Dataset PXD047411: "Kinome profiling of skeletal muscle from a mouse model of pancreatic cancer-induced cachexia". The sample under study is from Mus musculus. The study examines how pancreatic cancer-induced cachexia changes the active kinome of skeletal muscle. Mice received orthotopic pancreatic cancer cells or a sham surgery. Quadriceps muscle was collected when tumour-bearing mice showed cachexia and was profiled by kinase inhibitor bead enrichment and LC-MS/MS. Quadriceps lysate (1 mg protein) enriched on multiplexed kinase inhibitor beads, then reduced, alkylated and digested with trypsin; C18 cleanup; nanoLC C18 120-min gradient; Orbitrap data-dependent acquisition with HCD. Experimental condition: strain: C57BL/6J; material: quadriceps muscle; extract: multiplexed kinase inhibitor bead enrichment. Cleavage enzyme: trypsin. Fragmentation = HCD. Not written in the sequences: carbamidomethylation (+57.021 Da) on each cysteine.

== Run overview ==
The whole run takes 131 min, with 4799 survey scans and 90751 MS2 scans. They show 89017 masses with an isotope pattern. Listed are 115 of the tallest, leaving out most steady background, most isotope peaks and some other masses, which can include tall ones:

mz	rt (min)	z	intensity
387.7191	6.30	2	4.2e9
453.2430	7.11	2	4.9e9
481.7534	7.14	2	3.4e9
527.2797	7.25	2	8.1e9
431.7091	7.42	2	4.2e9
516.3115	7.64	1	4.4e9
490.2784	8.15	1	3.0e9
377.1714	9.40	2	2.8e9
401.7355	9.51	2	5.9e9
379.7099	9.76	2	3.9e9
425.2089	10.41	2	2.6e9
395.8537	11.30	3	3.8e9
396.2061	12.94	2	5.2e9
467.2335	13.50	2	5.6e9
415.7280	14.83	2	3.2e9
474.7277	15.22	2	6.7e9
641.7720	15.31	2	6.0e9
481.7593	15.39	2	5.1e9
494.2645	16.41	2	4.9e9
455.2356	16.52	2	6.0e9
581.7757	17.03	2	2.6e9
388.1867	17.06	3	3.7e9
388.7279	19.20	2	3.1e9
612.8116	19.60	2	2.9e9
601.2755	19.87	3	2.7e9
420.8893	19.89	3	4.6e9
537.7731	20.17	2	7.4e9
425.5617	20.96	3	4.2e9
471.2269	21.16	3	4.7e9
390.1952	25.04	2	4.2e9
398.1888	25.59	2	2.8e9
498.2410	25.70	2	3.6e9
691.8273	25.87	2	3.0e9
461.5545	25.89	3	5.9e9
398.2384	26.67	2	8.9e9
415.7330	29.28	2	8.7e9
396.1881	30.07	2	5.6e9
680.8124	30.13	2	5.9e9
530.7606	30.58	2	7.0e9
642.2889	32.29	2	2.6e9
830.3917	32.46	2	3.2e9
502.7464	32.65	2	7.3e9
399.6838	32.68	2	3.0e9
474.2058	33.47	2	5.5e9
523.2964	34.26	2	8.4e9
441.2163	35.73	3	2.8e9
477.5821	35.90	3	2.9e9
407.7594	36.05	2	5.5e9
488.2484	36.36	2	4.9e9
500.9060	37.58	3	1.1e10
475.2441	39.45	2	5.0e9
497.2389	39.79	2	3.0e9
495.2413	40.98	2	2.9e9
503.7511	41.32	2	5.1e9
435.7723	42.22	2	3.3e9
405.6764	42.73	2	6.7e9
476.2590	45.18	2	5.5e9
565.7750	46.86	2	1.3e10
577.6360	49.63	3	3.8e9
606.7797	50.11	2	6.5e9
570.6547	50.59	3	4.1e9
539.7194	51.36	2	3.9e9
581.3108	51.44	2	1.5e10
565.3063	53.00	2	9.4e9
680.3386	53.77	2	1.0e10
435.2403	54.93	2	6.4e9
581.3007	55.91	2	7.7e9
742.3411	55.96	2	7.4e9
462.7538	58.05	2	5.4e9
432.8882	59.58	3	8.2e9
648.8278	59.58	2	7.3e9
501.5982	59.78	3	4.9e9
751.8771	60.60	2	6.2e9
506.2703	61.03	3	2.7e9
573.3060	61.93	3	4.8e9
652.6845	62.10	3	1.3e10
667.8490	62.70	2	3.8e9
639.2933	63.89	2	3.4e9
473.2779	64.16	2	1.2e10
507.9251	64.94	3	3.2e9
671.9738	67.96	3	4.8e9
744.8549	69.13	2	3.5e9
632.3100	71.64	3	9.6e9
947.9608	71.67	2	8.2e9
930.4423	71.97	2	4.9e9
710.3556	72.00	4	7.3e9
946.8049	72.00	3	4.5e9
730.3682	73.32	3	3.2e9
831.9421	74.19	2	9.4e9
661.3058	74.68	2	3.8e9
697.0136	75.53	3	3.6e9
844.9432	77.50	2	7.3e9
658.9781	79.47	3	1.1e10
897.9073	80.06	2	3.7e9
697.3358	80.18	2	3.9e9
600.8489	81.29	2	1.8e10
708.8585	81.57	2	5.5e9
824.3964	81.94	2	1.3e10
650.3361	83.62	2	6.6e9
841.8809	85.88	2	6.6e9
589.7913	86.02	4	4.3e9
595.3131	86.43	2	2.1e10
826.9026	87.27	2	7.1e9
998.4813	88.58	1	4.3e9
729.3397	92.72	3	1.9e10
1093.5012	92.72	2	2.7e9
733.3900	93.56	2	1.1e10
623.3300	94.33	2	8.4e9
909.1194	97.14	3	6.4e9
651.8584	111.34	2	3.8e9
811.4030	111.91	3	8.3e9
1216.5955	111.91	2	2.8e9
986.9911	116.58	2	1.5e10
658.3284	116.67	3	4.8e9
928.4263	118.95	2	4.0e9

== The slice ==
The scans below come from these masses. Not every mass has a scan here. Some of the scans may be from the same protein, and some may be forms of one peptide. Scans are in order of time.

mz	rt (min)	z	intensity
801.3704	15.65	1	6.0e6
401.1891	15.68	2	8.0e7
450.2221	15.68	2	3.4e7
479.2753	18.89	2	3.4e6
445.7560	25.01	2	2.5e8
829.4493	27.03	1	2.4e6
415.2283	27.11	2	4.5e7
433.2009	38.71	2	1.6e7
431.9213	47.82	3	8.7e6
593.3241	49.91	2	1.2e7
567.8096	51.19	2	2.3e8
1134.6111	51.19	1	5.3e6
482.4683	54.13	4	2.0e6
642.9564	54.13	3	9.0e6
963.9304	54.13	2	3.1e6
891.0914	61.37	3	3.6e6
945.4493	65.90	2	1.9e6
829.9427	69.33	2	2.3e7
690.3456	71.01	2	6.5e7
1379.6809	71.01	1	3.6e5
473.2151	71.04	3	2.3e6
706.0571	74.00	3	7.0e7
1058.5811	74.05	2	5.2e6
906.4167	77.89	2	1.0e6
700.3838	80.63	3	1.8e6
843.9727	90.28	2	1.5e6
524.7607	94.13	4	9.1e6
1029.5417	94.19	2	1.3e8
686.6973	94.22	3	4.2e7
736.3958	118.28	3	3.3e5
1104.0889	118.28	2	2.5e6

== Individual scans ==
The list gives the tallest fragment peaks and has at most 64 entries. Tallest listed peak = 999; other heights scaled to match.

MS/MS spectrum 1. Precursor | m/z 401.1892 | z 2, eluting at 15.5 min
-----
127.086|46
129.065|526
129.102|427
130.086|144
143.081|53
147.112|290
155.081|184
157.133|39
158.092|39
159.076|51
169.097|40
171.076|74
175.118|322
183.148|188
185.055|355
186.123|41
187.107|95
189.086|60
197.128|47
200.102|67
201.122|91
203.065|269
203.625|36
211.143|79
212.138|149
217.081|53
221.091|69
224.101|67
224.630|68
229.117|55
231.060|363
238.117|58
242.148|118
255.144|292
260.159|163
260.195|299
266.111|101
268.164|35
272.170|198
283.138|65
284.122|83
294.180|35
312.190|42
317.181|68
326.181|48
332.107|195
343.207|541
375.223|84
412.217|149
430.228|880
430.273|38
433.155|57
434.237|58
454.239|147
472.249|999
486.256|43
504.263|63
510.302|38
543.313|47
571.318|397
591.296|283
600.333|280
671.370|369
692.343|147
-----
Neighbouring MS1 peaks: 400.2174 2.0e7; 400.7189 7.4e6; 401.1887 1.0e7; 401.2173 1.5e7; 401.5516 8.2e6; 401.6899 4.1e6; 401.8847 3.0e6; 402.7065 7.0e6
Fragment annotation: 175.118 [y1+ +R]; 272.170 [y2+ +P]; 343.207 [y3+ +A]; 472.249 [y4+ +E]; 571.318 [y5+ +V]; 231.060 [b2+ +DD]; 158.092 [y1-NH3+]; 255.144 [y2-NH3+]; 326.181 [y3-NH3+]; 454.239 [y4-H2O+]; 203.065 [a2+]
Possible sequences:
1) DDVEAPR 99%
Protein: Titin (Ttn, A2ASS6)

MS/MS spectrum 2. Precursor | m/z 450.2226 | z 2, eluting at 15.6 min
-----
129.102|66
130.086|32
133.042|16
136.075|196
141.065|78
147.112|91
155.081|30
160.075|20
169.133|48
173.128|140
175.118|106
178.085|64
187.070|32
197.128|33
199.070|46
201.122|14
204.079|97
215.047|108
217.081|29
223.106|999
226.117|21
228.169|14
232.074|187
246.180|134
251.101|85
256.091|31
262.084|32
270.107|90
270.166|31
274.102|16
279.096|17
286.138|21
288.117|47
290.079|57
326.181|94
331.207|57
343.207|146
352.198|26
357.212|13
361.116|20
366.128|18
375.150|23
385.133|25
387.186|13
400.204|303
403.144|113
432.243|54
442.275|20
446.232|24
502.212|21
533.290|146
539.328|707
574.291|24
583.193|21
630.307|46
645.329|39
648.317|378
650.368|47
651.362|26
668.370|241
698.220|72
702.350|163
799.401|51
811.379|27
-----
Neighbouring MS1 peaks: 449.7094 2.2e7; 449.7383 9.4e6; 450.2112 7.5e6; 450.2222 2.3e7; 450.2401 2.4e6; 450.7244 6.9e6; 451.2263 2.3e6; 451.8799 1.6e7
Fragment annotation: 175.118 [y1+ +R]; 343.207 [y3+ +PA]; 442.275 [y4+ +V]; 539.328 [y5+ +P]; 270.166 [y5++]; 668.370 [y6+ +E]; 232.074 [b2+ +AC]; 361.116 [b3+ +E]; 326.181 [y3-NH3+]; 811.379 [y7-NH3+]; 204.079 [a2+]; 133.042 [immonium C(cam)]
Possible sequences:
1) ACEPVPAR 99%
Protein: Titin (Ttn, A2ASS6)
Likely also present: SYDTGEVK (2+, m/z 449.71): 147.112 [y1+]; 246.180 [y2+]; 251.101 [b2+]; 366.128 [b3+]; 432.243 [y4+]; 533.290 [y5+]; 648.317 [y6+]

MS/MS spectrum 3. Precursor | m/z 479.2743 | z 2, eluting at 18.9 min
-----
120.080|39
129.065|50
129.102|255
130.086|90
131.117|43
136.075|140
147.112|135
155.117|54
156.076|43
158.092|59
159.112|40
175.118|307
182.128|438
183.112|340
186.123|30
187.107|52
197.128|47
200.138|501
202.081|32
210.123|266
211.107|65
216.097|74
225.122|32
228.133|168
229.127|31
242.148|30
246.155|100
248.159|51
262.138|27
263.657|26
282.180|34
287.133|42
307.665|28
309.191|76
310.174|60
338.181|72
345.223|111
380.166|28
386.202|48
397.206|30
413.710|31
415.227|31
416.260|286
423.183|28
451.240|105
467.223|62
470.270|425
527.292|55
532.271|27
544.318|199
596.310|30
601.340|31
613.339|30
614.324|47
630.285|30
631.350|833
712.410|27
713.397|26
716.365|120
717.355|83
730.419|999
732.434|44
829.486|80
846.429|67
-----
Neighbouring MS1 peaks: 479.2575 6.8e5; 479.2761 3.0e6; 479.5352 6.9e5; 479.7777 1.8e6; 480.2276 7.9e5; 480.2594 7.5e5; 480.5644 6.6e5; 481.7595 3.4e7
Fragment annotation: 175.118 [y1+ +R]; 246.155 [y2+ +A]; 345.223 [y3+ +V]; 416.260 [y4+ +A]; 544.318 [y5+ +Q]; 631.350 [y6+ +S]; 730.419 [y7+ +V]; 829.486 [y8+ +V]; 228.133 [b2+ +QV]; 158.092 [y1-NH3+]; 229.127 [y2-NH3+]; 527.292 [y5-NH3+]; 614.324 [y6-NH3+]; 307.665 [y6-NH3++]; 713.397 [y7-NH3+]; 210.123 [b2-H2O+]; 211.107 [b2-NH3+]; 309.191 [b3-H2O+]; 310.174 [b3-NH3+]; 397.206 [b4-NH3+]; 200.138 [a2+]; 470.270 [precursor-H2O++]; 159.112 [VS-CO internal]; 187.107 [VS internal]; 216.097 [SQ internal]; 242.148 [AVA internal]; 287.133 [SQA internal]; 386.202 [VSQA internal]
Possible sequences:
1) QVVSQAVAR 99%
Protein: Titin (Ttn, A2ASS6)

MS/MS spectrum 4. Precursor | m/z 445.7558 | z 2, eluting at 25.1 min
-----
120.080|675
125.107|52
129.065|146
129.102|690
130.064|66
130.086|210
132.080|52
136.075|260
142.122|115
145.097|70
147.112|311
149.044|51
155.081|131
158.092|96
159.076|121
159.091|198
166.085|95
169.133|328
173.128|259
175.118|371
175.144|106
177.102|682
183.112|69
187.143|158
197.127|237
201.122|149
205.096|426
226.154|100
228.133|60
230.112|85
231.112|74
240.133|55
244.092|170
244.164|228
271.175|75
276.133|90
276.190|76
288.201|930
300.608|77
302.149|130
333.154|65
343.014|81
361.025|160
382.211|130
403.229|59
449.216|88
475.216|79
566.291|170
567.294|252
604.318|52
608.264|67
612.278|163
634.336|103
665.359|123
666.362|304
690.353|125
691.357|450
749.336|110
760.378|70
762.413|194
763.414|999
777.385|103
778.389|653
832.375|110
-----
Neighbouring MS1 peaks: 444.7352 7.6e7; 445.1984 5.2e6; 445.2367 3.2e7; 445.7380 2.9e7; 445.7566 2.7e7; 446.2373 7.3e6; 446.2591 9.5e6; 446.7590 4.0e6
Fragment annotation: 175.118 [y1+ +R]; 288.201 [y2+ +L]; 403.229 [y3+ +D]; 566.291 [y4+ +Y]; 665.359 [y5+ +V]; 762.413 [y6+ +P]; 226.154 [b2+ +KP]; 158.092 [y1-NH3+]; 271.175 [y2-NH3+]; 136.075 [immonium Y]
Possible sequences:
1) KPVYDLR 99%
Protein: Titin (Ttn, A2ASS6)

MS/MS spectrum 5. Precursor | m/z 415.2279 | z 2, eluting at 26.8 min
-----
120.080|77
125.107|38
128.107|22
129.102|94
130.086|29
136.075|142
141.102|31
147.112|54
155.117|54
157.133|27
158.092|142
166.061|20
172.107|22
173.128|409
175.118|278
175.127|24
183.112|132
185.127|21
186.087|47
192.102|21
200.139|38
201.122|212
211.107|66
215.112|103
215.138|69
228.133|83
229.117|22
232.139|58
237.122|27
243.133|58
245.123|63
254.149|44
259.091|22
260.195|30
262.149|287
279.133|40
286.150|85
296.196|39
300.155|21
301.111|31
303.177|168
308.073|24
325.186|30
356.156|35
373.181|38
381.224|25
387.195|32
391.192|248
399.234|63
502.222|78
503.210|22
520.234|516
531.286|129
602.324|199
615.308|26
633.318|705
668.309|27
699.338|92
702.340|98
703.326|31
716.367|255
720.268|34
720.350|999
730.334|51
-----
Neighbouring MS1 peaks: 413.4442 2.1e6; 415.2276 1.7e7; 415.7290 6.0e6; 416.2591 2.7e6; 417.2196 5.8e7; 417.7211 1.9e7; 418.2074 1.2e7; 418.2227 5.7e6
Fragment annotation: 175.118 [y1+ +R]; 232.139 [y2+ +G]; 303.177 [y3+ +A]; 531.286 [y5+ +DI]; 602.324 [y6+ +A]; 716.367 [y7+ +N]; 228.133 [b2+ +IN]; 158.092 [y1-NH3+]; 215.112 [y2-NH3+]; 286.150 [y3-NH3+]; 399.234 [y4-NH3+]; 699.338 [y7-NH3+]; 211.107 [b2-NH3+]; 200.139 [a2+]; 300.155 [ADI internal]; 301.111 [NAD internal]
Possible sequences:
1) INADIAGR 99%
Protein: Titin (Ttn, A2ASS6)

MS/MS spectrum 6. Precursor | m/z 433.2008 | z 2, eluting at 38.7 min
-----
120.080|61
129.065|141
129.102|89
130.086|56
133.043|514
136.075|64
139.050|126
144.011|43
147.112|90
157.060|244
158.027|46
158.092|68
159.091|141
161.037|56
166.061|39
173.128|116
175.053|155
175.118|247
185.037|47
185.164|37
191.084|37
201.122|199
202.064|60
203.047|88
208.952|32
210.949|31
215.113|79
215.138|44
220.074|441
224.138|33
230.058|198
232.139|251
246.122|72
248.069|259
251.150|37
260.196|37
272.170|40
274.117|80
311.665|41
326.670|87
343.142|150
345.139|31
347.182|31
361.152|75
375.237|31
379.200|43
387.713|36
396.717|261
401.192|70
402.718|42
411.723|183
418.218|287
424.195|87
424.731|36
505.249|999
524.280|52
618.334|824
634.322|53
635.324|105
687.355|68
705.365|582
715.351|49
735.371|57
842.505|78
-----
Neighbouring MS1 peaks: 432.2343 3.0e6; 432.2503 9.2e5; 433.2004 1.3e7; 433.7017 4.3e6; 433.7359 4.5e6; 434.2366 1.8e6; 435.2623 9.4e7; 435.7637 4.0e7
Fragment annotation: 175.118 [y1+ +R]; 232.139 [y2+ +G]; 418.218 [y3+ +W]; 505.249 [y4+ +S]; 618.334 [y5+ +L]; 705.365 [y6+ +S]; 248.069 [b2+ +CS]; 361.152 [b3+ +L]; 158.092 [y1-NH3+]; 215.113 [y2-NH3+]; 401.192 [y3-NH3+]; 687.355 [y6-H2O+]; 230.058 [b2-H2O+]; 343.142 [b3-H2O+]; 133.043 [a1+]; 220.074 [a2+]; 424.195 [precursor-H2O++]; 173.128 [SL-CO internal]; 201.122 [SL internal]; 246.122 [SW-CO internal]; 274.117 [SW internal]; 159.091 [immonium W]
Possible sequences:
1) CSLSWGR 99%
Protein: Titin (Ttn, A2ASS6)

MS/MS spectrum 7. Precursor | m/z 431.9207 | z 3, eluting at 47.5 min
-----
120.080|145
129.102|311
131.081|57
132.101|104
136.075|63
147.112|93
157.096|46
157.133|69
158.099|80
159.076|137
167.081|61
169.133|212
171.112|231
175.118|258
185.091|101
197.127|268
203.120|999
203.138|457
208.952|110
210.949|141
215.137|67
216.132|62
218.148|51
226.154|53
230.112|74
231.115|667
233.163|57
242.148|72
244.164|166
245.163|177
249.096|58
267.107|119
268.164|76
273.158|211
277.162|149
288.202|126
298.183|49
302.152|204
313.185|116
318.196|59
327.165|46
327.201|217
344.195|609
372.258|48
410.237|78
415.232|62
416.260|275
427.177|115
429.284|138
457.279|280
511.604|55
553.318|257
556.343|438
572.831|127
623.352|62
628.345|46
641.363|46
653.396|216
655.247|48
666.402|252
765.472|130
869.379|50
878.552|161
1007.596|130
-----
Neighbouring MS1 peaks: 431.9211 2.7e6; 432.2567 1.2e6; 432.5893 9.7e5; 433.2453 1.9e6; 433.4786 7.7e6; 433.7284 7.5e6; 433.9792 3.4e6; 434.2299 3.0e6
Fragment annotation: 147.112 [y1+ +K]; 244.164 [y2+ +P]; 372.258 [y3+ +K]; 556.343 [y5+ +PS]; 653.396 [y6+ +P]; 327.201 [y6++]; 197.127 [b2+ +PV]; 344.195 [b3+ +F]; 457.279 [b4+ +L]; 641.363 [b6+ +PS]; 129.102 [y1-H2O+]; 226.154 [y2-H2O+]; 318.196 [y6-H2O++]; 410.237 [y8-H2O++]; 623.352 [b6-H2O+]; 169.133 [a2+]; 429.284 [a4+]; 313.185 [PSK internal]; 120.080 [immonium F]
Possible sequences:
1) PVFLPSPPSKPK 99%
Protein: Titin (Ttn, A2ASS6)

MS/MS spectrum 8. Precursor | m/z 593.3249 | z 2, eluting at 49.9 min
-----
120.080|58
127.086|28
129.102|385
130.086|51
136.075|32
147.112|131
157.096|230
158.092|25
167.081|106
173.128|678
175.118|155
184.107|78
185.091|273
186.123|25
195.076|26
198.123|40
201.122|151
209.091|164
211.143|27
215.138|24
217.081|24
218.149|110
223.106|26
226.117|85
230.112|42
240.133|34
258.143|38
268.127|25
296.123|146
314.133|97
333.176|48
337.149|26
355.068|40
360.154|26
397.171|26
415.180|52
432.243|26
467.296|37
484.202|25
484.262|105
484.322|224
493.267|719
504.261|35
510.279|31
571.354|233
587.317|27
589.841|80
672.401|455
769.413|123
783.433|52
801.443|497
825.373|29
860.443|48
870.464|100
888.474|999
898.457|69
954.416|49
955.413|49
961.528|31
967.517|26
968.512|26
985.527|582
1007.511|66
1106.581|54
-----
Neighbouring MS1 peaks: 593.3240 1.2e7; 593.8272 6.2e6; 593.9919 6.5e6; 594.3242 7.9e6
Fragment annotation: 175.118 [y1+ +R]; 484.322 [y4+ +PLV]; 571.354 [y5+ +S]; 672.401 [y6+ +T]; 801.443 [y7+ +E]; 888.474 [y8+ +S]; 985.527 [y9+ +P]; 493.267 [y9++]; 201.122 [b2+ +SL]; 158.092 [y1-NH3+]; 467.296 [y4-NH3+]; 783.433 [y7-H2O+]; 870.464 [y8-H2O+]; 967.517 [y9-H2O+]; 484.262 [y9-H2O++]; 173.128 [a2+]; 157.096 [PS-CO internal]; 167.081 [PS-H2O internal]; 185.091 [PS internal]; 211.143 [LP internal]; 217.081 [SE internal]; 296.123 [PSE-H2O internal]; 314.133 [PSE internal]; 415.180 [PSET internal]; 968.512 [y9-H2O+ iso1]
Possible sequences:
1) SLPSETSPLVR 99%
Protein: Titin (Ttn, A2ASS6)

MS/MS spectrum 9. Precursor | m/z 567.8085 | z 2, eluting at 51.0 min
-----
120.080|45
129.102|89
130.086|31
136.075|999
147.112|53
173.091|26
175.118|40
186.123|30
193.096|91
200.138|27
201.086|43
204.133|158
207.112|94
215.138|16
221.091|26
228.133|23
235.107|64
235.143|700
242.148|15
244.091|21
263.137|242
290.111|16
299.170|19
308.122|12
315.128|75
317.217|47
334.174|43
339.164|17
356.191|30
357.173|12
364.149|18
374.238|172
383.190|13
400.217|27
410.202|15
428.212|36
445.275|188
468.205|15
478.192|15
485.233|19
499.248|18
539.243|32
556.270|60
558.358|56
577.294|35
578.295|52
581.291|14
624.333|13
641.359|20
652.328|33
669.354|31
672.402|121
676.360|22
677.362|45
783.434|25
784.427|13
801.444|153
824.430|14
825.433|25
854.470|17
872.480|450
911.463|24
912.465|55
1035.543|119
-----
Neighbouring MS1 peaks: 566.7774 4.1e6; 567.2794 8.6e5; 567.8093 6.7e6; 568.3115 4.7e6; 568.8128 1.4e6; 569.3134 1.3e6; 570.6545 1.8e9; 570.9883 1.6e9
Fragment annotation: 147.112 [y1+ +K]; 204.133 [y2+ +G]; 317.217 [y3+ +I]; 374.238 [y4+ +G]; 445.275 [y5+ +A]; 558.358 [y6+ +I]; 672.402 [y7+ +N]; 801.444 [y8+ +E]; 872.480 [y9+ +A]; 1035.543 [y10+ +Y]; 263.137 [b2+ +VY]; 334.174 [b3+ +A]; 129.102 [y1-H2O+]; 130.086 [y1-NH3+]; 186.123 [y2-H2O+]; 783.434 [y8-H2O+]; 854.470 [y9-H2O+]; 235.143 [a2+]; 173.091 [AE-CO internal]; 200.138 [NI-CO internal]; 201.086 [AE internal]; 207.112 [YA-CO internal]; 228.133 [NI internal]; 235.107 [YA internal]; 242.148 [IAG internal]; 244.091 [EN internal]; 299.170 [NIA internal]; 315.128 [AEN internal]; 339.164 [ENI-H2O internal]; 356.191 [NIAG internal]; 357.173 [ENI internal]; 364.149 [YAE internal]; 428.212 [AENI internal]; 478.192 [YAEN internal]; 136.075 [immonium Y]
Possible sequences:
1) VYAENIAGIGK 99%
Protein: Titin (Ttn, A2ASS6)

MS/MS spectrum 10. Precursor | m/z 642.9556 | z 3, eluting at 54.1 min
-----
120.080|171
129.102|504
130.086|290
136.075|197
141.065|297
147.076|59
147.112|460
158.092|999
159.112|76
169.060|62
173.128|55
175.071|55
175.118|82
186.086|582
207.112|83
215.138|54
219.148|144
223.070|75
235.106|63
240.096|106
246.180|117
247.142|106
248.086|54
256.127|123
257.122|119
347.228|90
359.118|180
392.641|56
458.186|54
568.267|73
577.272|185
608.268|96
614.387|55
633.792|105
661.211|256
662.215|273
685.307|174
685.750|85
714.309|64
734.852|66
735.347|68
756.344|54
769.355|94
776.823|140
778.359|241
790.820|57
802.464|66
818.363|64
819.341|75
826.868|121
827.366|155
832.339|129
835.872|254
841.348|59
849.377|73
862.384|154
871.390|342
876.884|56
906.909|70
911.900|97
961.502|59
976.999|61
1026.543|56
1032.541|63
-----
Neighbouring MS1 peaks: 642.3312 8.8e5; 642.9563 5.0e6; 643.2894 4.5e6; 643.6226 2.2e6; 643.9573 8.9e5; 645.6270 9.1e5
Fragment annotation: 147.112 [y1+ +K]; 246.180 [y2+ +V]; 347.228 [y3+ +T]; 614.387 [y6+ +GPI]; 802.464 [y8+ +ST]; 577.272 [y11++ +PSE(+37.95)]; 685.307 [y13++ +SE]; 778.359 [y15++ +SV]; 835.872 [y16++ +D]; 906.909 [y18++ +AA]; 186.086 [b2+ +NA]; 257.122 [b3+ +A]; 129.102 [y1-H2O+]; 130.086 [y1-NH3+]; 568.267 [y11-H2O++]; 769.355 [y15-H2O++]; 826.868 [y16-H2O++]; 827.366 [y16-NH3++]; 862.384 [y17-H2O++]; 169.060 [b2-NH3+]; 240.096 [b3-NH3+]; 158.092 [a2+]; 215.138 [IT internal]; 256.127 [TGP internal]
Possible sequences:
1) NAADSVSEPSESTGPITVK + a calcium ion in place of two protons (+37.947 Da) (site open) 90%
Protein: Titin (Ttn, A2ASS6)

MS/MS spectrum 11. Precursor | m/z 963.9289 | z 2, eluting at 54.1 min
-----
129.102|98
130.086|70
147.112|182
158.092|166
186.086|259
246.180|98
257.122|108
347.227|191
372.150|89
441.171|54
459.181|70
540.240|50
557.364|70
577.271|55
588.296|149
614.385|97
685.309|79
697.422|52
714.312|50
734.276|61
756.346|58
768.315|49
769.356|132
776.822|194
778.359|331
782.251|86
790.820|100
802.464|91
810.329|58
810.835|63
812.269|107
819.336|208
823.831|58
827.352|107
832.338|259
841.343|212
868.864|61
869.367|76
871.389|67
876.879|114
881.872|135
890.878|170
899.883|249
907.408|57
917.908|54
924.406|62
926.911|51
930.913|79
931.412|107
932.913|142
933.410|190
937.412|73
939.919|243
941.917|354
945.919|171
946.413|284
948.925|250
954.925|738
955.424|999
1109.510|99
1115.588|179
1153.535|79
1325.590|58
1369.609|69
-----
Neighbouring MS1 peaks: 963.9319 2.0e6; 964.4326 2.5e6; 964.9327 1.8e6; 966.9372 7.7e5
Same neutral mass as scan 10, at another charge and at about the same time. A modification may sit on another residue here, which would move the fragments between the two sites. Shared peaks include that scan's b3+, y1+, y2+, y3+, y6+, y8+, y13++ and y15++.
Fragment annotation: 147.112 [y1+ +K]; 246.180 [y2+ +V]; 347.227 [y3+ +T]; 557.364 [y5+ +PI]; 614.385 [y6+ +G]; 802.464 [y8+ +ST]; 1115.588 [y11+ +PSE]; 1369.609 [y13+ +SE(+37.95)]; 685.309 [y13++]; 778.359 [y15++ +SV]; 871.389 [y17++ +AD]; 186.086 [b2+ +NA]; 257.122 [b3+ +A]; 372.150 [b4+ +D]; 459.181 [b5+ +S]; 812.269 [b8+ +VSE(+37.95)]; 129.102 [y1-H2O+]; 130.086 [y1-NH3+]; 697.422 [y7-H2O+]; 769.356 [y15-H2O++]; 827.352 [y16-NH3++]; 441.171 [b5-H2O+]; 540.240 [b6-H2O+]; 158.092 [a2+]; 954.925 [precursor-H2O++]; 955.424 [precursor-NH3++]
Possible sequences:
1) NAADSVSEPSESTGPITVK, carrying a calcium ion in place of two protons (+37.947 Da) at an undetermined site 90%
Protein: Titin (Ttn, A2ASS6)

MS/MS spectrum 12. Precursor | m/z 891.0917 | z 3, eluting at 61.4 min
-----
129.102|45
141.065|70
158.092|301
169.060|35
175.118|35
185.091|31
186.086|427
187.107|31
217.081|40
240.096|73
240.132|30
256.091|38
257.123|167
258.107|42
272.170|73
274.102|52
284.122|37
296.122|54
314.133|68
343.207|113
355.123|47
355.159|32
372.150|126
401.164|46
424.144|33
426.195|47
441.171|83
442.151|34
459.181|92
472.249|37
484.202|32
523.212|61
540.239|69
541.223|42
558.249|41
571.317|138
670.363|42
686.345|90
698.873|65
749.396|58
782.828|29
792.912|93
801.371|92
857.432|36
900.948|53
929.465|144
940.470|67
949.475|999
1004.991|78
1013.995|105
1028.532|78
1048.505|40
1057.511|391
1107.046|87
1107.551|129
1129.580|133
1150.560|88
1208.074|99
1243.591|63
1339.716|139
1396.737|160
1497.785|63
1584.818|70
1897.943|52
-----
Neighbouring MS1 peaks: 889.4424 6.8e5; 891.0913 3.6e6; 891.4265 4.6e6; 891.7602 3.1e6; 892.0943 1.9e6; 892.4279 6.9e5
Relative to scan 1, the neutral mass is about 1869.89 Da heavier. Recurring here: scan 1's y1+, y2+, y3+, y4+ and y5+.
Fragment annotation: 175.118 [y1+ +R]; 272.170 [y2+ +P]; 343.207 [y3+ +A]; 472.249 [y4+ +E]; 571.317 [y5+ +V]; 686.345 [y6+ +D]; 801.371 [y7+ +D]; 929.465 [y8+ +K]; 1028.532 [y9+ +V]; 1129.580 [y10+ +T]; 1339.716 [y12+ +PI]; 670.363 [y12++]; 1396.737 [y13+ +G]; 698.873 [y13++]; 1497.785 [y14+ +T]; 749.396 [y14++]; 1584.818 [y15+ +S]; 792.912 [y15++]; 857.432 [y16++ +E]; 900.948 [y17++ +S]; 1897.943 [y18+ +P]; 949.475 [y18++]; 1013.995 [y19++ +E]; 1057.511 [y20++ +S]; 1107.046 [y21++ +V]; 1150.560 [y22++ +S]; 1208.074 [y23++ +D]; 1243.591 [y24++ +A]; 186.086 [b2+ +NA]; 257.123 [b3+ +A]; 372.150 [b4+ +D]; 459.181 [b5+ +S]; 558.249 [b6+ +V]; 940.470 [y18-H2O++]; 1004.991 [y19-H2O++]; 1048.505 [y20-H2O++]; 169.060 [b2-NH3+]; 240.096 [b3-NH3+]; 355.123 [b4-NH3+]; 441.171 [b5-H2O+]; 442.151 [b5-NH3+]; 540.239 [b6-H2O+]; 541.223 [b6-NH3+]; 158.092 [a2+]; 185.091 [PS internal]; 187.107 [SV internal]; 217.081 [SE internal]; 256.091 [ADS-H2O internal]; 258.107 [AAD internal]; 274.102 [ADS internal]; 296.122 [SEP-H2O internal]; 314.133 [SEP internal]; 401.164 [SEPS internal]; 1107.551 [y21++ iso1]
Possible sequences:
1) NAADSVSEPSESTGPITVKDDVEAPR 99%
Protein: Titin (Ttn, A2ASS6)

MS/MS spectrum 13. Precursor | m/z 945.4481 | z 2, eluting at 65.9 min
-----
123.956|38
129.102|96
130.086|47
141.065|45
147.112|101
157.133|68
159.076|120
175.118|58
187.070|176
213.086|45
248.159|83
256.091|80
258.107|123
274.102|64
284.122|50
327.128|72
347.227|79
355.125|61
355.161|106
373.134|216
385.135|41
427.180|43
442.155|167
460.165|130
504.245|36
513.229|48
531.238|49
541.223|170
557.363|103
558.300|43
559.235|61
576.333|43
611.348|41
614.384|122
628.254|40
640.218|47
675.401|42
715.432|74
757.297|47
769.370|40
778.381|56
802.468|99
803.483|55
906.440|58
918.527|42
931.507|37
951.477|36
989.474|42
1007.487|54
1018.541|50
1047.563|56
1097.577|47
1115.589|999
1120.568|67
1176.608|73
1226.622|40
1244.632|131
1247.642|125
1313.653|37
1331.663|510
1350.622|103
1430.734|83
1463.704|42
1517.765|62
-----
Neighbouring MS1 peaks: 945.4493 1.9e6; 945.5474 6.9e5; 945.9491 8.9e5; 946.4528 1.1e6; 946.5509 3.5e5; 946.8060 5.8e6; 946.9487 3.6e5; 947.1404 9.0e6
Against scan 11, the neutral mass is about 36.96 Da lighter. Shared peaks include that scan's y1+, y3+, y5+, y6+, y8+ and y11+.
Fragment annotation: 147.112 [y1+ +K]; 347.227 [y3+ +TV]; 557.363 [y5+ +PI]; 614.384 [y6+ +G]; 715.432 [y7+ +T]; 802.468 [y8+ +S]; 931.507 [y9+ +E]; 1018.541 [y10+ +S]; 1115.589 [y11+ +P]; 558.300 [y11++]; 1244.632 [y12+ +E]; 1331.663 [y13+ +S]; 1430.734 [y14+ +V]; 1517.765 [y15+ +S]; 187.070 [b2+ +N(+0.98)A]; 258.107 [b3+ +A]; 373.134 [b4+ +D]; 460.165 [b5+ +S]; 559.235 [b6+ +V]; 129.102 [y1-H2O+]; 130.086 [y1-NH3+]; 1097.577 [y11-H2O+]; 1226.622 [y12-H2O+]; 1313.653 [y13-H2O+]; 355.125 [b4-H2O+]; 442.155 [b5-H2O+]; 541.223 [b6-H2O+]; 628.254 [b7-H2O+]; 757.297 [b8-H2O+]; 159.076 [a2+]; 531.238 [a6+]; 256.091 [ADS-H2O internal]; 274.102 [ADS internal]
Possible sequences:
1) N(+0.98)AADSVSEPSESTGPITVK 98%
Protein: Titin (Ttn, A2ASS6)

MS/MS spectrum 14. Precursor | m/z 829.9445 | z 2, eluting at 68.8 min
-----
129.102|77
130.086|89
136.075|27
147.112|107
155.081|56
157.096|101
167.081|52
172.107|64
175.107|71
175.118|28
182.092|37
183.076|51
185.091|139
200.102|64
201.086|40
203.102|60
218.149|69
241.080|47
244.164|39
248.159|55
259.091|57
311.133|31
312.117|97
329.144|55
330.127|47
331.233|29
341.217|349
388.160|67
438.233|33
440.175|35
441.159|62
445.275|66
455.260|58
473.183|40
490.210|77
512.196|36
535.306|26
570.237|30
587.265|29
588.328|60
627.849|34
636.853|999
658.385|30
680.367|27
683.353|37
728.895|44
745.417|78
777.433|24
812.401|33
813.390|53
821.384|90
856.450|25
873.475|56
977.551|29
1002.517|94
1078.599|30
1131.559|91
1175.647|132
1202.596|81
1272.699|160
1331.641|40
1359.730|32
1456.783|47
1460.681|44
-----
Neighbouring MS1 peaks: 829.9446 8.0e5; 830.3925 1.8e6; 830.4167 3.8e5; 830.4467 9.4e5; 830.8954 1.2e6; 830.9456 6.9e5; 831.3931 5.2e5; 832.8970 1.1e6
Fragment annotation: 147.112 [y1+ +K]; 248.159 [y2+ +T]; 535.306 [y5+ +TSV]; 777.433 [y7+ +EI]; 977.551 [y9+ +SL]; 1078.599 [y10+ +T]; 1175.647 [y11+ +P]; 588.328 [y11++]; 1272.699 [y12+ +P]; 636.853 [y12++]; 1359.730 [y13+ +S]; 680.367 [y13++]; 1456.783 [y14+ +P]; 728.895 [y14++]; 203.102 [b2+ +TT]; 129.102 [y1-H2O+]; 130.086 [y1-NH3+]; 627.849 [y12-H2O++]; 185.091 [b2-H2O+]; 175.107 [a2+]
Possible sequences:
1) TTPSPPTSLEITSVTK 99%
Protein: Titin (Ttn, A2ASS6)

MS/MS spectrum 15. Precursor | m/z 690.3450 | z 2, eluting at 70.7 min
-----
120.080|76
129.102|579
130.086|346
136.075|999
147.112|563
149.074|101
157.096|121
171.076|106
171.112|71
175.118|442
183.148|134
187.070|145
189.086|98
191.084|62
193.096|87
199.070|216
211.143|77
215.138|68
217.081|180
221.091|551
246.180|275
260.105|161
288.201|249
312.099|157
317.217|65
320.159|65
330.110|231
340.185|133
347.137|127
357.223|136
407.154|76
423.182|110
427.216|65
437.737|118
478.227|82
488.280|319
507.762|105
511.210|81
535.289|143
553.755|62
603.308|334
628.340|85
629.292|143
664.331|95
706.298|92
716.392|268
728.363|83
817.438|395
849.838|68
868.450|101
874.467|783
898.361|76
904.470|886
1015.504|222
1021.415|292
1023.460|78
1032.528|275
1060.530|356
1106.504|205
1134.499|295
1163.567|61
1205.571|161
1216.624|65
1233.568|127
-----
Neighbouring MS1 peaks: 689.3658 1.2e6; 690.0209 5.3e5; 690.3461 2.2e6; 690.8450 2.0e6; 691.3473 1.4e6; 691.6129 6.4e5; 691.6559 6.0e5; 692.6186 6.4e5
Fragment annotation: 147.112 [y1+ +K]; 246.180 [y2+ +V]; 317.217 [y3+ +A]; 535.289 [y5+ +SM]; 664.331 [y6+ +E]; 874.467 [y8+ +PL]; 437.737 [y8++]; 1060.530 [y10+ +GE]; 1216.624 [y12+ +GV]; 221.091 [b2+ +YG]; 320.159 [b3+ +V]; 1134.499 [b11+]; 1233.568 [b12+ +V]; 129.102 [y1-H2O+]; 130.086 [y1-NH3+]; 193.096 [a2+]; 340.185 [EPL internal]; 427.216 [PLES internal]; 629.292 [PLESMA internal]; 136.075 [immonium Y]
Possible sequences:
1) YGVGEPLESMAVK 99%
Protein: Titin (Ttn, A2ASS6)

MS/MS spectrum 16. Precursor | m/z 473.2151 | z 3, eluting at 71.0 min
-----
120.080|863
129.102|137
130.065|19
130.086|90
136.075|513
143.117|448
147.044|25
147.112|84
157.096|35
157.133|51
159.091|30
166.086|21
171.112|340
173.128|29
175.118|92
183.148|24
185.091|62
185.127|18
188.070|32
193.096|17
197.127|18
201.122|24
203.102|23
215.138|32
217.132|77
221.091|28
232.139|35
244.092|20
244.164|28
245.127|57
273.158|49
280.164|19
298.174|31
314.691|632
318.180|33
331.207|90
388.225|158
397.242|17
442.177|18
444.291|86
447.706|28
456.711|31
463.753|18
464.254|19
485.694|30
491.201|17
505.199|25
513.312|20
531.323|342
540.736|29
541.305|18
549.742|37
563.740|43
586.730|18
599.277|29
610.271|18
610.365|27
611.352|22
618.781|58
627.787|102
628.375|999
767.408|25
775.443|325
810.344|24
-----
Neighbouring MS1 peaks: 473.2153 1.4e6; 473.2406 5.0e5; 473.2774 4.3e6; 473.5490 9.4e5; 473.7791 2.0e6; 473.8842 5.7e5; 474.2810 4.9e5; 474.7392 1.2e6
Fragment annotation: 147.112 [y1+ +K]; 456.711 [y8++]; 549.742 [y10++ +GE]; 599.277 [y11++ +V]; 627.787 [y12++ +G]; 221.091 [b2+ +YG]; 129.102 [y1-H2O+]; 130.086 [y1-NH3+]; 447.706 [y8-H2O++]; 540.736 [y10-H2O++]; 618.781 [y12-H2O++]; 193.096 [a2+]; 136.075 [immonium Y]
Possible sequences:
1) YGVGEPLESMAVK with a calcium ion in place of two protons (+37.947 Da) (unlocalised) 40%
Protein: Titin (Ttn, A2ASS6), if the peptide is right

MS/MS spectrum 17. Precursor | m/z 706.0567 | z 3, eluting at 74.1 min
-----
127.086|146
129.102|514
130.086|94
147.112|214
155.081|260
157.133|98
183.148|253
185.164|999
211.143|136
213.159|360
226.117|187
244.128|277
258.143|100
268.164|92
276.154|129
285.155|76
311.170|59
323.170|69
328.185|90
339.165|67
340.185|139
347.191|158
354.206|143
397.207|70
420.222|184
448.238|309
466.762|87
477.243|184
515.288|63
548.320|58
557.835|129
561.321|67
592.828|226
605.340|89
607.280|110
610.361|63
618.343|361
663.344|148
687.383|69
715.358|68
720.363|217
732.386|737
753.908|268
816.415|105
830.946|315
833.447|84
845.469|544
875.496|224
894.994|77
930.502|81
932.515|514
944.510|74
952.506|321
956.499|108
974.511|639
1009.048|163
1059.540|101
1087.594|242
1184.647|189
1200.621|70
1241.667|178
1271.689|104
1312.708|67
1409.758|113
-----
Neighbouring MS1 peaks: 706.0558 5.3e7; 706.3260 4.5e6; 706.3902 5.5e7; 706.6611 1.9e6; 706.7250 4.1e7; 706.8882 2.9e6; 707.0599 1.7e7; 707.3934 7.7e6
Fragment annotation: 147.112 [y1+ +K]; 276.154 [y2+ +E]; 347.191 [y3+ +A]; 448.238 [y4+ +T]; 561.321 [y5+ +L]; 618.343 [y6+ +G]; 732.386 [y7+ +N]; 845.469 [y8+ +I]; 974.511 [y9+ +E]; 1087.594 [y10+ +L]; 1184.647 [y11+ +P]; 592.828 [y11++]; 1241.667 [y12+ +G]; 1312.708 [y13+ +A]; 1409.758 [y14+ +P]; 753.908 [y15++ +P]; 830.946 [y17++ +PG]; 894.994 [y18++ +K]; 952.506 [y19++ +D]; 1009.048 [y20++ +L]; 213.159 [b2+ +VL]; 328.185 [b3+ +D]; 354.206 [b7++]; 875.496 [b9+ +PA]; 932.515 [b10+ +G]; 466.762 [b10++]; 515.288 [b11++ +P]; 1271.689 [b13+ +LE]; 129.102 [y1-H2O+]; 130.086 [y1-NH3+]; 258.143 [y2-H2O+]; 715.358 [y7-NH3+]; 956.499 [y9-H2O+]; 268.164 [b5-H2O++]; 185.164 [a2+]; 127.086 [PG-CO internal]; 155.081 [PG internal]; 183.148 [PL-CO internal]; 211.143 [PL internal]; 226.117 [PAG internal]; 244.128 [DK internal]; 285.155 [ING internal]; 323.170 [GPPA internal]; 340.185 [PLE internal]; 397.207 [GPLE internal]; 420.222 [PGPPA internal]; 477.243 [PGPPAG internal]
Possible sequences:
1) VLDKPGPPAGPLEINGLTAEK 99%
Protein: Titin (Ttn, A2ASS6)

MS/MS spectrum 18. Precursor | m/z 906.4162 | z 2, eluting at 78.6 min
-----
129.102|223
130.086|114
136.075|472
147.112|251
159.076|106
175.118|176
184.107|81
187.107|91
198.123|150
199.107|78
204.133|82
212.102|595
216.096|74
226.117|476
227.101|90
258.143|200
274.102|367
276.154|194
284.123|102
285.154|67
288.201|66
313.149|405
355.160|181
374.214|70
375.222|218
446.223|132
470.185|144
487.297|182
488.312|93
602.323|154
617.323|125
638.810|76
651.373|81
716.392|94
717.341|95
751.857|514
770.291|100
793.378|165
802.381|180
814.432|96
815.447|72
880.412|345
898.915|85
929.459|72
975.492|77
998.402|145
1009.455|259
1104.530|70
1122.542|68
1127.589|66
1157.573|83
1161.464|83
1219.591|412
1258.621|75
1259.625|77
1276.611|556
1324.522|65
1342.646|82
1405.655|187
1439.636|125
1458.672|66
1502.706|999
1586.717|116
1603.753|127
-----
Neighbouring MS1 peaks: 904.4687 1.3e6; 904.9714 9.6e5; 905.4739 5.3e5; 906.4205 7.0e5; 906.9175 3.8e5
Fragment annotation: 147.112 [y1+ +K]; 276.154 [y2+ +E]; 375.222 [y3+ +V]; 651.373 [y5+ +YI]; 814.432 [y6+ +Y]; 929.459 [y7+ +D]; 1157.573 [y9+ +DI]; 1342.646 [y12+ +GGA]; 1586.717 [y14+ +ED]; 226.117 [b2+ +PQ]; 355.160 [b3+ +E]; 470.185 [b4+ +D]; 770.291 [b8+]; 998.402 [b10+ +ID]; 1161.464 [b11+ +Y]; 1324.522 [b12+ +Y]; 129.102 [y1-H2O+]; 130.086 [y1-NH3+]; 258.143 [y2-H2O+]; 198.123 [a2+]; 136.075 [immonium Y]
Possible sequences:
1) PQEDGGADIDYYIVEK 99%
Protein: Titin (Ttn, A2ASS6)

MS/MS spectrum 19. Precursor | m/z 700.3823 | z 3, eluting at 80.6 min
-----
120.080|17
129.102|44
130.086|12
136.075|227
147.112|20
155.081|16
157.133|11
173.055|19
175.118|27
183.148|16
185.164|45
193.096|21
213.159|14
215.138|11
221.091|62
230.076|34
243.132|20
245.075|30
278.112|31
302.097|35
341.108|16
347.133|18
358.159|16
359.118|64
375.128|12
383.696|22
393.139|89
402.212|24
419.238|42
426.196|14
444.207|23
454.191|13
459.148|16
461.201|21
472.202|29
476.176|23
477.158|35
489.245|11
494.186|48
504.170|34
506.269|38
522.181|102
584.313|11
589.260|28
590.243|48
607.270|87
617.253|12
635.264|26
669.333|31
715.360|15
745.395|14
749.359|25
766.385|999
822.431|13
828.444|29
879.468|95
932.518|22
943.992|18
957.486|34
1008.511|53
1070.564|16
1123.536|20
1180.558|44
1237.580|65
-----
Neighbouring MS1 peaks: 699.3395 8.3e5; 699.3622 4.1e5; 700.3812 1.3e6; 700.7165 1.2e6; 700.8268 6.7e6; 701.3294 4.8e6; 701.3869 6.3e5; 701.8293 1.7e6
Fragment annotation: 147.112 [y1+ +K]; 715.360 [y7+]; 828.444 [y8+ +I]; 957.486 [y9+ +E]; 1070.564 [y10+ +L]; 584.313 [y11++ +P]; 745.395 [y15++]; 822.431 [y17++ +PG]; 943.992 [y19++ +DK]; 213.159 [b2+ +VL]; 932.518 [b10+]; 129.102 [y1-H2O+]; 130.086 [y1-NH3+]; 185.164 [a2+]
Possible sequences:
1) VLDKPGPPAGPLEIN(-17.03)GLTAEK 35%
Protein: Titin (Ttn, A2ASS6), if the peptide is right

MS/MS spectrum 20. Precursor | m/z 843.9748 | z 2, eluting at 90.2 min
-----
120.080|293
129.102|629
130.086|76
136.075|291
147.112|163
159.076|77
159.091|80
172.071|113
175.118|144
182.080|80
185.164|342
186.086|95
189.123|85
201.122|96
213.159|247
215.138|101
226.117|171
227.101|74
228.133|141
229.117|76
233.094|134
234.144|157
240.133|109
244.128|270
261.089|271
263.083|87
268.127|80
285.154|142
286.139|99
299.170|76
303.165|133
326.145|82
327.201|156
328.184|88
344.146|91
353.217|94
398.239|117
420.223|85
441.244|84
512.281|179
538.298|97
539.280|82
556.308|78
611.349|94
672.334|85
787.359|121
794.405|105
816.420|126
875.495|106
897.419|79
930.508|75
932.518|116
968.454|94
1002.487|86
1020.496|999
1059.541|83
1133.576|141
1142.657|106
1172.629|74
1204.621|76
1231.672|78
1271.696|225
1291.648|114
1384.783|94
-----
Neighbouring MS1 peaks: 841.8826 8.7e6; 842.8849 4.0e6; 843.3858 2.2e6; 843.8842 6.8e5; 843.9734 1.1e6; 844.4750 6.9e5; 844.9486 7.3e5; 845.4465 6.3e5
Against scan 17, this peptide measures about 429.21 Da lighter. Shared peaks include that scan's b2+, b3+, b9+, b10+ and b13+. Moved by the same mass: scan 17's y7+ to 303.165 (y3+ here).
Fragment annotation: 189.123 [y2+ +GL]; 303.165 [y3+ +N]; 1231.672 [y13+]; 213.159 [b2+ +VL]; 328.184 [b3+ +D]; 875.495 [b9+]; 932.518 [b10+ +G]; 1142.657 [b12+ +PL]; 1271.696 [b13+ +E]; 1384.783 [b14+ +I]; 285.154 [y3-H2O+]; 286.139 [y3-NH3+]; 398.239 [y4-H2O+]; 185.164 [a2+]
Possible sequences:
1) VLDKPGPPAGPLEINGL 99%
Protein: Titin (Ttn, A2ASS6)

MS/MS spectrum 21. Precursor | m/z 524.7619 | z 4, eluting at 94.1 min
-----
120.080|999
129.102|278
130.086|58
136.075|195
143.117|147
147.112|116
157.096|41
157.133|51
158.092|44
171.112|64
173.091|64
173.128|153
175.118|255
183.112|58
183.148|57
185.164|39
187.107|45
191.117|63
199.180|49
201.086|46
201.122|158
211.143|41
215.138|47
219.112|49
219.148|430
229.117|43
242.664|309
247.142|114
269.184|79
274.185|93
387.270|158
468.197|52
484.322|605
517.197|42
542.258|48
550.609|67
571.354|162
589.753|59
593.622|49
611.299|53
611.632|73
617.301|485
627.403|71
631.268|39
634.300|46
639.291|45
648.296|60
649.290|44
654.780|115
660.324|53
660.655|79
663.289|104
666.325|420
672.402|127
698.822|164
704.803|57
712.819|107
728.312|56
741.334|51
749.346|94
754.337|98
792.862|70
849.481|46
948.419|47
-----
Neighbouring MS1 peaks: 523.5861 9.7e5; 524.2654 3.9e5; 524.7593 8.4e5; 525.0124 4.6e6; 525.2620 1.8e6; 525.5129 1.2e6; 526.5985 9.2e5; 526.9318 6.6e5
Fragment annotation: 175.118 [y1+ +R]; 274.185 [y2+ +V]; 387.270 [y3+ +L]; 484.322 [y4+ +P]; 242.664 [y4++]; 571.354 [y5+ +S]; 672.402 [y6+ +T]; 247.142 [b2+ +VF]; 158.092 [y1-NH3+]; 660.324 [y12-NH3++]; 219.148 [a2+]; 143.117 [GL-CO internal]; 171.112 [GL internal]; 173.091 [AE-CO internal]; 173.128 [LS-CO internal]; 183.112 [LS-H2O internal]; 183.148 [LP-CO internal]; 191.117 [FA-CO internal]; 201.086 [AE internal]; 201.122 [LS internal]; 211.143 [LP internal]; 219.112 [FA internal]; 120.080 [immonium F]
Possible sequences:
1) VFAENAAGLSLPSETSPLVR plus a calcium ion in place of two protons (+37.947 Da), site not determined 40%
Protein: Titin (Ttn, A2ASS6), if the peptide is right

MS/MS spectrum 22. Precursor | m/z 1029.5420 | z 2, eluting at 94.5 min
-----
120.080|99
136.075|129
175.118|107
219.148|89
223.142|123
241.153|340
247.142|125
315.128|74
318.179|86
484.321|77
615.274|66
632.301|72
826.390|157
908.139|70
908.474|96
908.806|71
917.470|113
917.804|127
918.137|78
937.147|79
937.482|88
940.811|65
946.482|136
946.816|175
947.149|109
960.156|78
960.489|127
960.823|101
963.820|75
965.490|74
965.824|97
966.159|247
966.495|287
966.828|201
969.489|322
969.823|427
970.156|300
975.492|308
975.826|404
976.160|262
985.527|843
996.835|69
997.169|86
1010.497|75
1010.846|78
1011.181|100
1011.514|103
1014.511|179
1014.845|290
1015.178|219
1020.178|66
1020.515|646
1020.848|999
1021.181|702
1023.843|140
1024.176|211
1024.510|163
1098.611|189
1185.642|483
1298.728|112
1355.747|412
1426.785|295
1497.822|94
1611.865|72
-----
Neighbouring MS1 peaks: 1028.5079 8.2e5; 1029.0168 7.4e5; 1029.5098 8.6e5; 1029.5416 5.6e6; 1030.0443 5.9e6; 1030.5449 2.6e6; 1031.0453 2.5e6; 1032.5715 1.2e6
Compared with scan 8, this peptide measures about 872.43 Da heavier. Shared peaks include scan 8's y1+, y4+ and y9+.
Fragment annotation: 175.118 [y1+ +R]; 484.321 [y4+ +PLV]; 985.527 [y9+]; 1098.611 [y10+ +L]; 1185.642 [y11+ +S]; 1298.728 [y12+ +L]; 1355.747 [y13+ +G]; 1426.785 [y14+ +A]; 1497.822 [y15+ +A]; 1611.865 [y16+ +N]; 247.142 [b2+ +VF]; 318.179 [b3+ +A]; 632.301 [b6+ +ENA]; 615.274 [b6-NH3+]; 219.148 [a2+]; 315.128 [AEN internal]; 120.080 [immonium F]
Possible sequences:
1) VFAENAAGLSLPSETSPLVR 99%
Protein: Titin (Ttn, A2ASS6)

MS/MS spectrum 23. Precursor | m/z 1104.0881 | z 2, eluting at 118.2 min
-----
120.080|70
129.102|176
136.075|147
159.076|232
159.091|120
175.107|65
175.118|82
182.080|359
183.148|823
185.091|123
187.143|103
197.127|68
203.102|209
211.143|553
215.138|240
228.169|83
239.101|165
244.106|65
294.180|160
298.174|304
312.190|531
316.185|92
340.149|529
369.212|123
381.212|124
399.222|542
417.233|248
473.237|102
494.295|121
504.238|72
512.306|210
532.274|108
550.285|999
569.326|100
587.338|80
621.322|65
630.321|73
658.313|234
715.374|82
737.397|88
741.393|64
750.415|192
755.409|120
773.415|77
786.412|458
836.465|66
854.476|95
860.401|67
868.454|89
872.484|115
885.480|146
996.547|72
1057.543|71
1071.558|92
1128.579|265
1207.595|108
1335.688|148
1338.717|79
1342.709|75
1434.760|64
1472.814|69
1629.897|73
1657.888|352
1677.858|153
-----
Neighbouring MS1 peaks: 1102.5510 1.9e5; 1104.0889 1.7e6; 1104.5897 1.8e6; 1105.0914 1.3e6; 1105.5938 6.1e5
Fragment annotation: 182.080 [y1+ +Y]; 239.101 [y2+ +G]; 340.149 [y3+ +T]; 550.285 [y5+ +PI]; 621.322 [y6+ +A]; 1207.595 [y12+]; 1335.688 [y13+ +K]; 1434.760 [y14+ +V]; 1677.858 [y16+ +GW]; 203.102 [b2+ +TT]; 316.185 [b3+ +I]; 417.233 [b4+ +T]; 587.338 [b6+ +IG]; 773.415 [b7+ +W]; 872.484 [b8+ +V]; 1472.814 [b13+]; 1657.888 [b16+ +GGA]; 532.274 [y5-H2O+]; 185.091 [b2-H2O+]; 298.174 [b3-H2O+]; 399.222 [b4-H2O+]; 512.306 [b5-H2O+]; 569.326 [b6-H2O+]; 755.409 [b7-H2O+]; 854.476 [b8-H2O+]; 175.107 [a2+]; 1629.897 [a16+]; 159.076 [TG internal]; 183.148 [PL-CO internal]; 187.143 [TI-CO internal]; 197.127 [TI-H2O internal]; 211.143 [PL internal]; 215.138 [TI internal]; 228.169 [VK internal]; 244.106 [GW internal]; 294.180 [PIT-H2O internal]; 312.190 [PIT internal]; 369.212 [PITG internal]; 473.237 [PLFD internal]; 120.080 [immonium F]; 136.075 [immonium Y]; 159.091 [immonium W]
Possible sequences:
1) TTITIGWVKPLFDGGAPITGY 99%
Protein: Titin (Ttn, A2ASS6)

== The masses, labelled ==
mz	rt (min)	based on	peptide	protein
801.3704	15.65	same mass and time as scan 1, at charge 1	DDVEAPR	Ttn
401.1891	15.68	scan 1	DDVEAPR	Ttn
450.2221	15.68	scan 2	ACEPVPAR	Ttn
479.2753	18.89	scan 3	QVVSQAVAR	Ttn
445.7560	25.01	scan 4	KPVYDLR	Ttn
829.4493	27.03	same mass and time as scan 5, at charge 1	INADIAGR	Ttn
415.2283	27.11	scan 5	INADIAGR	Ttn
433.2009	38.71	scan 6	CSLSWGR	Ttn
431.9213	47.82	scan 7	PVFLPSPPSKPK	Ttn
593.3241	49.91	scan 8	SLPSETSPLVR	Ttn
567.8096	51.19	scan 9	VYAENIAGIGK	Ttn
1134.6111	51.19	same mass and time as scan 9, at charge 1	VYAENIAGIGK	Ttn
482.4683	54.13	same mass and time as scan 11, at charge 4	NAADSVSEPSESTGPITVK with a calcium ion in place of two protons (+37.947 Da) (unlocalised)	Ttn
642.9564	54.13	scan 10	NAADSVSEPSESTGPITVK, carrying a calcium ion in place of two protons (+37.947 Da) at an undetermined site	Ttn
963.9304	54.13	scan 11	NAADSVSEPSESTGPITVK with a calcium ion in place of two protons (+37.947 Da) (unlocalised)	Ttn
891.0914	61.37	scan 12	NAADSVSEPSESTGPITVKDDVEAPR	Ttn
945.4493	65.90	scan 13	N(+0.98)AADSVSEPSESTGPITVK	Ttn
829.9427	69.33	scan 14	TTPSPPTSLEITSVTK	Ttn
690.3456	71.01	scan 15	YGVGEPLESMAVK	Ttn
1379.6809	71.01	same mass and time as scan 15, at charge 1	YGVGEPLESMAVK	Ttn
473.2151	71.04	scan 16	YGVGEPLESMAVK plus a calcium ion in place of two protons (+37.947 Da), site not determined (only a guess)	Ttn, if the peptide is right
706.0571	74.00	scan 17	VLDKPGPPAGPLEINGLTAEK	Ttn
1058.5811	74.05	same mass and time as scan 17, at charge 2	VLDKPGPPAGPLEINGLTAEK	Ttn
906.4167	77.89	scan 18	PQEDGGADIDYYIVEK	Ttn
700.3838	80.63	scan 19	VLDKPGPPAGPLEIN(-17.03)GLTAEK (only a guess)	Ttn, if the peptide is right
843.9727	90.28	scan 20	VLDKPGPPAGPLEINGL	Ttn
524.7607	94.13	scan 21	VFAENAAGLSLPSETSPLVR plus a calcium ion in place of two protons (+37.947 Da), site not determined (only a guess)	Ttn, if the peptide is right
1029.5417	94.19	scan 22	VFAENAAGLSLPSETSPLVR	Ttn
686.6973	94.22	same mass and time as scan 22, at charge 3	VFAENAAGLSLPSETSPLVR	Ttn
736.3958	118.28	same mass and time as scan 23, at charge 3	TTITIGWVKPLFDGGAPITGY	Ttn
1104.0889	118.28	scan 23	TTITIGWVKPLFDGGAPITGY	Ttn

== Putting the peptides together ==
- Scans 1, 2, 3, 4, 5, 6, 7, 8, 9, 10, 11, 12, 13, 14, 15, 17, 18, 20, 22 and 23: 18 peptides of Titin (Ttn, A2ASS6). These scans cover residues 27324-27332, 27450-27460, 27464-27471, 27552-27577, 27598-27605, 27668-27711, 27752-27764, 27770-27785, 27824-27830, 27846-27865, 27869-27880 and 27887-27907 of its 35213 residues. Scans 16, 19 and 21 may belong here too.